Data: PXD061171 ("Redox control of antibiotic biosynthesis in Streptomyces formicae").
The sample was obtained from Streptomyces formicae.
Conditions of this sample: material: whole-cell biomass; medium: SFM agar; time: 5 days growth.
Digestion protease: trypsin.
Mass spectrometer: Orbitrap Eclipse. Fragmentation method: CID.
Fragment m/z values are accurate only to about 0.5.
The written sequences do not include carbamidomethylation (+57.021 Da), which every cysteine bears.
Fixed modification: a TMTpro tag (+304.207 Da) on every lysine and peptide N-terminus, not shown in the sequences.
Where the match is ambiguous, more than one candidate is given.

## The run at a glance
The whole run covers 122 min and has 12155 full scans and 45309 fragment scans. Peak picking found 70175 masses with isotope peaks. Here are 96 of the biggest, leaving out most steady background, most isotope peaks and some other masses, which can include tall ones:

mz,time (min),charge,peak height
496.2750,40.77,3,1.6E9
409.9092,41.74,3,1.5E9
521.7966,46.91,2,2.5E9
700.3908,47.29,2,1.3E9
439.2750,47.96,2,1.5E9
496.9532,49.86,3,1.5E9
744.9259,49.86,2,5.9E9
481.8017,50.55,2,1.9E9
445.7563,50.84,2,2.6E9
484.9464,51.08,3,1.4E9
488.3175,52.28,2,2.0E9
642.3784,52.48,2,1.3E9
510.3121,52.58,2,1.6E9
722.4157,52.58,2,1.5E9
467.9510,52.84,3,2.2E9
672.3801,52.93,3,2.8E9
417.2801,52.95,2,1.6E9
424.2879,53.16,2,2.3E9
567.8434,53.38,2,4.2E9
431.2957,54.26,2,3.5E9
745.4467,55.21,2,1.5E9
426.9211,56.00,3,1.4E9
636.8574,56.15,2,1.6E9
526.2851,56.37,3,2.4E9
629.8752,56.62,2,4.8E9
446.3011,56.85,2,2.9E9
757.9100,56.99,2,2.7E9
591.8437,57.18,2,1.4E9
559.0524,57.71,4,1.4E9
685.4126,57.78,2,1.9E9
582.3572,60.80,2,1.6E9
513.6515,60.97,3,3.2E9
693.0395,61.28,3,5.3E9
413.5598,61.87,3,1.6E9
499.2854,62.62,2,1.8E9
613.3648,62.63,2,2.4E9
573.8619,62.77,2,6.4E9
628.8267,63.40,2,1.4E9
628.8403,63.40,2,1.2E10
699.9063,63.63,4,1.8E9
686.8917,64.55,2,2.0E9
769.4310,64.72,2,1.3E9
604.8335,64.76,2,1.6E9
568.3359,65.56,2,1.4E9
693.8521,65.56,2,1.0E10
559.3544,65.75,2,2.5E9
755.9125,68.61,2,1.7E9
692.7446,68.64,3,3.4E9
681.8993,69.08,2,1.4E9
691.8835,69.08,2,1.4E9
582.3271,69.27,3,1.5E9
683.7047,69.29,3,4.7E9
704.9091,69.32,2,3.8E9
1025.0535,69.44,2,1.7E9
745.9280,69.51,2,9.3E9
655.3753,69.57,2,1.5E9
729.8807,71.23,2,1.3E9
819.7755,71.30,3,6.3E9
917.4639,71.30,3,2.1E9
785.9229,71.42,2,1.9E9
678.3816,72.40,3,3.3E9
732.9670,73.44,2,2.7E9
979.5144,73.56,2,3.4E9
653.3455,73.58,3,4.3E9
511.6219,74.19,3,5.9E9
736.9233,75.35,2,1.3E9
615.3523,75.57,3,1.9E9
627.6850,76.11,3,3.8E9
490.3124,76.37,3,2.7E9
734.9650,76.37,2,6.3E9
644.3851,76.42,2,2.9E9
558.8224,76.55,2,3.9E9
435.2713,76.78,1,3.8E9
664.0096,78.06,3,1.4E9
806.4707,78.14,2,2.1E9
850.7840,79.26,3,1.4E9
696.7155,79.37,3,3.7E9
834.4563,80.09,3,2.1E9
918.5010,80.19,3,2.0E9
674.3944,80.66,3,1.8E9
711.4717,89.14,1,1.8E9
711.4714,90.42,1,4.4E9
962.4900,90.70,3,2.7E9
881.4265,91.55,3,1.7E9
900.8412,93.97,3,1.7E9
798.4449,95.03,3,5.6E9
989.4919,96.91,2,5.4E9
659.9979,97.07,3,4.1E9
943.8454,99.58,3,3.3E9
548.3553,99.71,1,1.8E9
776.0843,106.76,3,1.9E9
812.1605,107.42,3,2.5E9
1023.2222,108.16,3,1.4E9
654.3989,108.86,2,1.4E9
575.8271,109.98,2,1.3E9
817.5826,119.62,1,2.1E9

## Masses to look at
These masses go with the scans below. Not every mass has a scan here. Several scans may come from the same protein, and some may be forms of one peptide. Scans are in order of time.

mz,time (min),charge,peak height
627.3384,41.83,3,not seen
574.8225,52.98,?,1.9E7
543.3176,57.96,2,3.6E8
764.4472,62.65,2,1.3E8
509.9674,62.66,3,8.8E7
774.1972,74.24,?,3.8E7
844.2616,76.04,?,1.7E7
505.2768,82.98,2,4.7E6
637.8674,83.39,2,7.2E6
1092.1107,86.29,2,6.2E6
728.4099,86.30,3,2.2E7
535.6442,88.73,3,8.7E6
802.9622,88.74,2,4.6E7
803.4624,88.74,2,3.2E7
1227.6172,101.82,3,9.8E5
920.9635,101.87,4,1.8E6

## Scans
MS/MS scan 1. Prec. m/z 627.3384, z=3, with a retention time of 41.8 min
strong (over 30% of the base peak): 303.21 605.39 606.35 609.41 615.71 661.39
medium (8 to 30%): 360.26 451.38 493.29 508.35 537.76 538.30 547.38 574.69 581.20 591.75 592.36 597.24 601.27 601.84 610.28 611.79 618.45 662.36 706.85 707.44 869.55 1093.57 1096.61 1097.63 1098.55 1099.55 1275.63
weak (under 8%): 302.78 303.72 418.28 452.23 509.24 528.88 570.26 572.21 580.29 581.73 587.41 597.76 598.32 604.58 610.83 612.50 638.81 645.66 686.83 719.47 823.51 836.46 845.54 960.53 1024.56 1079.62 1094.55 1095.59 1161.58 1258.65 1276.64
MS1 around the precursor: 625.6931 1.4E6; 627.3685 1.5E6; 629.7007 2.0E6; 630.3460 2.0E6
Proposed peptide: STPAPSDGGSNPGK
Probability: 0.99
From: DUF5667 domain-containing protein (KY5_4535c, A0A291QDM1)
Annotated peaks: y(3)++ 303.21; y(4)++ 360.26; y(1) 451.38; y(1) iso1 452.23; b(2) 493.29; y(2) 508.35; b(9)-H2O++ 528.88; b(9)++ 537.76; b(10)++ 581.20; y(3)-H2O 587.41; y(3) 605.39; b(4) 661.39; b(4) iso1 662.36; b(12)++ 686.83; y(4) 719.47; b(7) 960.53; b(10) 1161.58; b(11) 1275.63; b(11) iso1 1276.64

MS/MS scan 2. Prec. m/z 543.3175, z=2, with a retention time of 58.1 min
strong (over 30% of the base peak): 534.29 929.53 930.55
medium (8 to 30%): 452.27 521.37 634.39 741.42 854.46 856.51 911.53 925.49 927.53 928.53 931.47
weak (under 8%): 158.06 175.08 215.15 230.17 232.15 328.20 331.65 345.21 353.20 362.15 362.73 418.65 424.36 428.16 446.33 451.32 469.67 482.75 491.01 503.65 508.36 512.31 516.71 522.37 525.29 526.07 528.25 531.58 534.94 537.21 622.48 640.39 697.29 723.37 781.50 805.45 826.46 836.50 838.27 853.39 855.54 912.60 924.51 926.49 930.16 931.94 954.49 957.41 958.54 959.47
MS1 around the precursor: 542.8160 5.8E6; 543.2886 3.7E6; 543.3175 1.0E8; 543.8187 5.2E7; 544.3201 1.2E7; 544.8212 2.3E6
Proposed peptide: FSTTIGR
Probability: 0.98
From: Putative oxidoreductase (KY5_3731c, A0A291QAM4)
Annotated peaks: y(1) 175.08; y(2)-NH3 215.15; y(2) 232.15; y(3)-NH3 328.20; y(3) 345.21; a(1) 424.36; b(1) 452.27; b(2)-H2O 521.37; b(2)-H2O iso1 522.37; prec-H2O++ 534.29; y(6) 634.39; b(4)-H2O 723.37; b(4) 741.42; b(5)-H2O 836.50; b(5) 854.46; b(5) iso1 855.54; b(6) 911.53; b(6) iso1 912.60

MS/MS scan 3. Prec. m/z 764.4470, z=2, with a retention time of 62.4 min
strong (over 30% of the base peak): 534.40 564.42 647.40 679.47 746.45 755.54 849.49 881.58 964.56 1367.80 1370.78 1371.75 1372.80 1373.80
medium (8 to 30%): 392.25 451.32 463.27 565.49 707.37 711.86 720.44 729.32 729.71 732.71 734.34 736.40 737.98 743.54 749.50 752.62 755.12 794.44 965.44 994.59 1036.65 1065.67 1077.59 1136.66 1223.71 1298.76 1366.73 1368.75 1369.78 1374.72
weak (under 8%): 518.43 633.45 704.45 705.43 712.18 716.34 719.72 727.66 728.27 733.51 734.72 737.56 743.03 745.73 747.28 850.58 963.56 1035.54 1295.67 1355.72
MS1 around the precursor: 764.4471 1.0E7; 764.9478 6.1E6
Proposed peptide: SAALSDDLK
Probability: 0.99
From: Putative oxidoreductase (KY5_3731c, A0A291QAM4)
Annotated peaks: b(1) 392.25; y(1) 451.32; b(2) 463.27; b(3) 534.40; y(2) 564.42; y(2) iso1 565.49; b(4) 647.40; y(3) 679.47; b(5)-H2O 716.34; b(5) 734.34; prec-H2O++ 755.54; y(4) 794.44; b(6) 849.49; b(6) iso1 850.58; y(5) 881.58; b(7) 964.56; b(7) iso1 965.44; y(6) 994.59; y(7) 1065.67; b(8) 1077.59; y(8) 1136.66

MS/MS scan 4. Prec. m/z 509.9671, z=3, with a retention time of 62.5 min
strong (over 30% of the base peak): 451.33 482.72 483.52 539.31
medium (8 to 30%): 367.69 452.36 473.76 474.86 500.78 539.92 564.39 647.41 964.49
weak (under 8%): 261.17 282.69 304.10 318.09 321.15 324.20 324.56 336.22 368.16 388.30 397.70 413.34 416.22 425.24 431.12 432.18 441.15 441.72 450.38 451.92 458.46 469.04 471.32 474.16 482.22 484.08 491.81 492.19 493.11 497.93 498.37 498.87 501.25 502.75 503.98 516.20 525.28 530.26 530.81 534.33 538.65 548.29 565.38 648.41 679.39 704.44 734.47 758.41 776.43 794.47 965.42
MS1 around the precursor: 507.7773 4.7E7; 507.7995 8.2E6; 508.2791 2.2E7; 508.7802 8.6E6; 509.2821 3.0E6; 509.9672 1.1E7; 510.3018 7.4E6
Same neutral mass as scan 3, at another charge and at about the same time. Recurring here: scan 3's b(3), b(4), b(5), b(7), y(1), y(2), y(3) and y(4).
Proposed peptide: SAALSDDLK
Probability: 0.99
From: Putative oxidoreductase (KY5_3731c, A0A291QAM4)
Annotated peaks: y(2)++ 282.69; b(4)++ 324.20; b(5)++ 367.69; y(4)++ 397.70; b(6)++ 425.24; y(1) 451.33; b(7)-H2O++ 473.76; b(7)++ 482.72; y(6)++ 497.93; b(3) 534.33; b(8)++ 539.31; y(2) 564.39; y(2) iso1 565.38; b(4) 647.41; b(4) iso1 648.41; y(3) 679.39; b(5) 734.47; y(4)-H2O 776.43; y(4) 794.47; b(7) 964.49; b(7) iso1 965.42

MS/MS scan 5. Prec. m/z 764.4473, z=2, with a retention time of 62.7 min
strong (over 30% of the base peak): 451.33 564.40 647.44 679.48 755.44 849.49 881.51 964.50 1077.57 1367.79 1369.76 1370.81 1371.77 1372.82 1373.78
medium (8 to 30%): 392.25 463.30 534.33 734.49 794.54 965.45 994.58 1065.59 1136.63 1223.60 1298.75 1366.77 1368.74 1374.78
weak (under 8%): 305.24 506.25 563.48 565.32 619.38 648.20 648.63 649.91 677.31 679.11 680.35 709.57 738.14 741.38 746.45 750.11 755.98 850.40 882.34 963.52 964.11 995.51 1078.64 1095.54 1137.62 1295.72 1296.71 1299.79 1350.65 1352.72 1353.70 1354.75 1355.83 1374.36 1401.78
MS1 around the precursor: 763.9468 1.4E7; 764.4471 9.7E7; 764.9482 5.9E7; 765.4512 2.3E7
Same neutral mass as scan 4, in a different charge state and at about the same time. Recurring here: that scan's b(3), b(4), b(5), b(7), y(1), y(2), y(3) and y(4).
Proposed peptide: SAALSDDLK
Probability: 0.99
From: Putative oxidoreductase (KY5_3731c, A0A291QAM4)
Annotated peaks: b(1) 392.25; y(1) 451.33; b(2) 463.30; a(3) 506.25; b(3) 534.33; y(2) 564.40; y(2) iso1 565.32; a(4) 619.38; b(4) 647.44; y(3) 679.48; y(3) iso1 680.35; b(5) 734.49; prec-H2O++ 755.44; y(4) 794.54; b(6) 849.49; b(6) iso1 850.40; y(5) 881.51; y(5) iso1 882.34; b(7) 964.50; b(7) iso1 965.45; y(6) 994.58; y(6) iso1 995.51; y(7) 1065.59; b(8) 1077.57; b(8) iso1 1078.64; y(8) 1136.63; y(8) iso1 1137.62

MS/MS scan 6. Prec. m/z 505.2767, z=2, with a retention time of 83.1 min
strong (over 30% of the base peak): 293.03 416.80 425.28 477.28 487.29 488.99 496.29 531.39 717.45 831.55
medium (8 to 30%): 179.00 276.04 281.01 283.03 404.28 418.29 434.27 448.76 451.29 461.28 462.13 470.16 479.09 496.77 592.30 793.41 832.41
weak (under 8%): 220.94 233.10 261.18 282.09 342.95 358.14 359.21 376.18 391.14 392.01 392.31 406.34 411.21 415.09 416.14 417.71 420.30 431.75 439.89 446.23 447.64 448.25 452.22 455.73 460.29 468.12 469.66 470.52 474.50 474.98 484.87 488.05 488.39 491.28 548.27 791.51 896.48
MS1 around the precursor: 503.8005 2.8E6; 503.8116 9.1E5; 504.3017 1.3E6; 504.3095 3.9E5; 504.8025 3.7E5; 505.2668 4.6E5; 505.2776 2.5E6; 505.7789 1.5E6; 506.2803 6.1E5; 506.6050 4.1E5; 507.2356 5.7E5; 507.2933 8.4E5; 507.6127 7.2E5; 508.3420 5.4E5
Proposed peptide: no reliable match

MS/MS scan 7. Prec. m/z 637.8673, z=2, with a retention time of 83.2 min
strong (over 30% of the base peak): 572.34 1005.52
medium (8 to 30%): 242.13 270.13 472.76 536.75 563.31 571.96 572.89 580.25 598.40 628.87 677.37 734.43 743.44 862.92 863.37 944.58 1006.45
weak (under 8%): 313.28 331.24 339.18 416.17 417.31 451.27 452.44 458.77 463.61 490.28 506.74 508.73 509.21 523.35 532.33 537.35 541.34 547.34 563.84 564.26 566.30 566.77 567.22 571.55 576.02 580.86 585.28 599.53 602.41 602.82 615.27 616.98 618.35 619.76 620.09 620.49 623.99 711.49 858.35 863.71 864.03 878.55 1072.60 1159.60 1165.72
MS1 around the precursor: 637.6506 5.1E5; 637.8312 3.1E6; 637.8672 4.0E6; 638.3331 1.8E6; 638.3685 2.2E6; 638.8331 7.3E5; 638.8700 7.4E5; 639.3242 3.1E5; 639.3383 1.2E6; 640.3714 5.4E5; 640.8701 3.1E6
Proposed peptide: DGSLGPIQAL
Probability: 0.99
From: DUF5667 domain-containing protein (KY5_4535c, A0A291QDM1)
Annotated peaks: y(3)-H2O 313.28; y(3) 331.24; y(5)-H2O 523.35; y(5) 541.34; b(3) 564.26; y(6) 598.40; y(6) iso1 599.53; prec-H2O++ 628.87; b(4) 677.37; y(7) 711.49; b(5) 734.43; b(7) 944.58; b(8) 1072.60

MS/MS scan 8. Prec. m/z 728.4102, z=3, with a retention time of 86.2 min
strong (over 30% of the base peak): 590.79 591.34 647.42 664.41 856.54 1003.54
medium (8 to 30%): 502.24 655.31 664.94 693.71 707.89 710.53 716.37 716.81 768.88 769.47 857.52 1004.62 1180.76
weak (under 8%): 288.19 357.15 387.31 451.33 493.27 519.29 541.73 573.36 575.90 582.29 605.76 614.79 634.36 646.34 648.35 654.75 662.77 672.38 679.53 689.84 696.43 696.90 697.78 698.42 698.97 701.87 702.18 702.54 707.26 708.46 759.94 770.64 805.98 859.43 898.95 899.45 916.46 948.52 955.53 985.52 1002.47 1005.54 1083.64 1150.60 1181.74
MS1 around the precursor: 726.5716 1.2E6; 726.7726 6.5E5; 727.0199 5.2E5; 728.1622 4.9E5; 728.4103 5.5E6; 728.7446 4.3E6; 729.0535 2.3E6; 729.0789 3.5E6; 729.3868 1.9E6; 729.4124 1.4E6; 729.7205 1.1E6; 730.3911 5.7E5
Proposed peptide: TIQPDGSPQVSPVWVLR
Probability: 0.99
From: Putative oxidoreductase (KY5_3731c, A0A291QAM4)
Annotated peaks: y(2) 288.19; y(3) 387.31; b(7)++ or b(2)-NH3 502.24; b(2) 519.29; y(4) 573.36; y(10)++ 590.79; b(9)++ 614.79; y(11)++ 634.36; b(3) 647.42; b(3) iso1 648.35; y(5)-NH3 or b(10)-H2O++ 655.31; b(10)++ 664.41; y(5) 672.38; b(11)++ 707.89; y(14)++ 768.88; y(6) 769.47; y(6) iso1 770.64; b(13)++ 805.98; y(7) 856.54; y(7) iso1 857.52; b(5) 859.43; b(14)++ 898.95; b(6) 916.46; b(15)++ 948.52; y(8) 955.53; b(7)-H2O 985.52; b(7) 1003.54; b(7) iso1 1004.62; y(9) 1083.64; y(10) 1180.76; y(10) iso1 1181.74

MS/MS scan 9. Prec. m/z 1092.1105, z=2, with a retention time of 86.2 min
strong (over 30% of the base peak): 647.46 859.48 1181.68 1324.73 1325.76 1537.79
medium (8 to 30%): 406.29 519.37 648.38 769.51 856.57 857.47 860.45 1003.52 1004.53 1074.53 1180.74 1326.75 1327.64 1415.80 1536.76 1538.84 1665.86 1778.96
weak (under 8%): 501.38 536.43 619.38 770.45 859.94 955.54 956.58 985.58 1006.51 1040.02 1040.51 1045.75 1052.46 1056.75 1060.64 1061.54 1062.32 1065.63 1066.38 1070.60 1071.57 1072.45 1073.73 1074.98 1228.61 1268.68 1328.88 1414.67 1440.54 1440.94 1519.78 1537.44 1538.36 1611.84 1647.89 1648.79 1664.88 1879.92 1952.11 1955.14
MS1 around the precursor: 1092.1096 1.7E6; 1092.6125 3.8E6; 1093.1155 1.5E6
Same neutral mass as scan 8, in a different charge state and at about the same time. Shared peaks include scan 8's b(2), b(3), b(5), b(7), y(6), y(7), y(8) and y(10).
Proposed peptide: TIQPDGSPQVSPVWVLR
Probability: 0.99
From: Putative oxidoreductase (KY5_3731c, A0A291QAM4)
Annotated peaks: b(1) 406.29; b(2)-H2O 501.38; b(2) 519.37; a(3) 619.38; b(3) 647.46; b(3) iso1 648.38; y(6) 769.51; y(6) iso1 770.45; y(7) 856.57; b(5) 859.48; y(8) 955.54; b(7)-H2O 985.58; b(7) 1003.52; y(9)-H2O 1065.63; y(10) 1180.74; b(9) 1228.61; y(12) 1324.73; b(10) 1327.64; b(11) 1414.67; y(14)-NH3 1519.78; y(14) 1536.76; y(15)-NH3 1647.89; y(15)-NH3 iso1 1648.79; y(15) 1664.88; b(14)-H2O 1778.96

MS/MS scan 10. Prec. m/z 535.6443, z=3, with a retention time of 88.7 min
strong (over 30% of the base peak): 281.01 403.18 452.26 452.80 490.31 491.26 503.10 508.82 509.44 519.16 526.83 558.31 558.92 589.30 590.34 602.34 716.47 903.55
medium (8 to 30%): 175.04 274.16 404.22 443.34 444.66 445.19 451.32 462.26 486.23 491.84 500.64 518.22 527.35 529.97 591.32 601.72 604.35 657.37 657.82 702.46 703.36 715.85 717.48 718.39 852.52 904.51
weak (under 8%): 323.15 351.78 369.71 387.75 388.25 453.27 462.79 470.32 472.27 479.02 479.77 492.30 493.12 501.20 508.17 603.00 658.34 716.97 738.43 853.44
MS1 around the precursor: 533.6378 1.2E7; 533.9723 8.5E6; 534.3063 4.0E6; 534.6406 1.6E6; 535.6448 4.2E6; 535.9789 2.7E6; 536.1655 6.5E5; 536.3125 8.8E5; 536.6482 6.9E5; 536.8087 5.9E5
Proposed peptide: ELGLGELVSEVR
Probability: 0.99
From: YbaK/aminoacyl-tRNA synthetase-associated domain-containing protein (KY5_3358, A0A291QA28)
Annotated peaks: y(1) 175.04; y(2) 274.16; y(6)++ 351.78; y(3) 403.18; y(3) iso1 404.22; b(6)-H2O++ 443.34; y(8)++ 445.19; b(6)++ 452.26; y(4)-H2O 472.27; y(4) 490.31; y(4) iso1 491.26; y(9)++ 501.20; b(7)++ 508.82; b(8)++ 558.31; y(5) 589.30; b(9)++ 602.34; b(3) 604.35; b(10)-H2O++ 657.37; y(6) 702.46; b(11)++ 715.85; b(6) 903.55

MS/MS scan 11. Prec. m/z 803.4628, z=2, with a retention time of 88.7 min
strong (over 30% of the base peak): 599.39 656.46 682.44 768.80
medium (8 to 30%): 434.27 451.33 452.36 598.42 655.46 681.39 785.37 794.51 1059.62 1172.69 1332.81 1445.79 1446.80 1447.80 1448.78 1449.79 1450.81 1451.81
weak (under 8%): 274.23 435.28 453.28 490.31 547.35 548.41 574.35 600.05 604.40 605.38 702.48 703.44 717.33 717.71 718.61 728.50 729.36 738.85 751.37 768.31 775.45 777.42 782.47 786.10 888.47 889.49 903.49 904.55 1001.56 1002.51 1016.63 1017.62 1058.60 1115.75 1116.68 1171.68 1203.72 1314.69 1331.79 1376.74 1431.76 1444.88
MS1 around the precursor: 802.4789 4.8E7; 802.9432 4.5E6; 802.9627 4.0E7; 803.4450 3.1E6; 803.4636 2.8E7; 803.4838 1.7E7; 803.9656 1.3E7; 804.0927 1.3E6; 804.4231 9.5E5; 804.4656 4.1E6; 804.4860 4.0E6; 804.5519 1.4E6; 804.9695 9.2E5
Proposed peptide: ELGLGELVSEVR with an M+1 precursor
Probability: 0.90
From: YbaK/aminoacyl-tRNA synthetase-associated domain-containing protein (KY5_3358, A0A291QA28)
Annotated peaks: y(2) 274.23; b(1) 434.27; b(1) iso1 435.28; y(4) 490.31; b(2) 547.35; b(3) 604.40; b(3) iso1 605.38; y(6) 702.48; b(4) 717.33; y(8) 888.47; b(6) 903.49; b(7) 1016.63; y(10) 1058.60; b(8) 1115.75; y(11) 1171.68; b(10) 1331.79

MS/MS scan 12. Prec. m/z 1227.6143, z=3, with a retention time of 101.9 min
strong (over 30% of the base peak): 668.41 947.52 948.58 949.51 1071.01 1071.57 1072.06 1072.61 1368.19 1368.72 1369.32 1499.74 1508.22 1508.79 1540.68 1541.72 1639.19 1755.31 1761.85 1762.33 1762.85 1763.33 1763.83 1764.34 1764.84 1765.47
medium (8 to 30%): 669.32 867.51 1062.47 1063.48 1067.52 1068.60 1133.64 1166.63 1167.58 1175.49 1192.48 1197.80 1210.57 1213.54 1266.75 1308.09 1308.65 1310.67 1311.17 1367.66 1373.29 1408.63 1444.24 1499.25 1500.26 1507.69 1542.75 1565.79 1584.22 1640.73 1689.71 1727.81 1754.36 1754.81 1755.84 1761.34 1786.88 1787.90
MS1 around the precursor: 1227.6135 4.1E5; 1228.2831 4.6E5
Proposed peptide: TFDQAAEVVCDAAGRPTGLLLEDAACELVER
Probability: 0.90
From: Amidohydrolase 3 domain-containing protein (KY5_7650, A0A291QM86)
Annotated peaks: b(3) 668.41; b(3) iso1 669.32; b(5) 867.51; y(8) 947.52; b(15)++ 948.58; y(9) 1062.47; b(7) 1067.52; b(7) iso1 1068.60; y(20)++ 1071.01; b(8) 1166.63; b(8) iso1 1167.58; y(24)++ 1308.09; b(22)++ 1310.67; b(23)++ 1367.66; b(10)-NH3 1408.63; y(28)++ 1507.69; b(11) 1540.68; b(11) iso1 1541.72; b(29)++ 1689.71

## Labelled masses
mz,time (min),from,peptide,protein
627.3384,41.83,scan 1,STPAPSDGGSNPGK,DUF5667 domain-containing protein (A0A291QDM1)
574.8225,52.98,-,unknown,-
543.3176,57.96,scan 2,FSTTIGR,Putative oxidoreductase (A0A291QAM4)
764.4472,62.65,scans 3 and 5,SAALSDDLK,Putative oxidoreductase (A0A291QAM4)
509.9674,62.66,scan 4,SAALSDDLK,Putative oxidoreductase (A0A291QAM4)
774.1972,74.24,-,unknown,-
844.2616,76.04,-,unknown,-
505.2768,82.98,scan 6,unknown,-
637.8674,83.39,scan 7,DGSLGPIQAL,DUF5667 domain-containing protein (A0A291QDM1)
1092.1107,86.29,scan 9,TIQPDGSPQVSPVWVLR,Putative oxidoreductase (A0A291QAM4)
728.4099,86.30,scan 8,TIQPDGSPQVSPVWVLR,Putative oxidoreductase (A0A291QAM4)
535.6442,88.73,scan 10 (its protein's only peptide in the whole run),ELGLGELVSEVR,YbaK/aminoacyl-tRNA synthetase-associated domain-containing protein (A0A291QA28) (rests on one peptide)
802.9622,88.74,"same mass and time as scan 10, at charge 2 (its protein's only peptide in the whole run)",ELGLGELVSEVR,YbaK/aminoacyl-tRNA synthetase-associated domain-containing protein (A0A291QA28) (rests on one peptide)
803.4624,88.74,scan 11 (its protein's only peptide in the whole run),ELGLGELVSEVR with an M+1 precursor,YbaK/aminoacyl-tRNA synthetase-associated domain-containing protein (A0A291QA28) (rests on one peptide)
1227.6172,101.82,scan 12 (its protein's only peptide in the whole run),TFDQAAEVVCDAAGRPTGLLLEDAACELVER,Amidohydrolase 3 domain-containing protein (A0A291QM86) (rests on one peptide)
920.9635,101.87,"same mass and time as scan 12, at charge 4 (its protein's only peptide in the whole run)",TFDQAAEVVCDAAGRPTGLLLEDAACELVER,Amidohydrolase 3 domain-containing protein (A0A291QM86) (rests on one peptide)

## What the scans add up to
- Scans 1 and 7: 2 peptides of DUF5667 domain-containing protein (KY5_4535c, A0A291QDM1). These scans cover residues 230-239 and 363-376 of its 406 residues.
- Scans 2, 3, 4, 5, 8 and 9: 3 peptides of Putative oxidoreductase (KY5_3731c, A0A291QAM4). These scans cover residues 2-10, 23-39 and 46-52 of its 134 residues.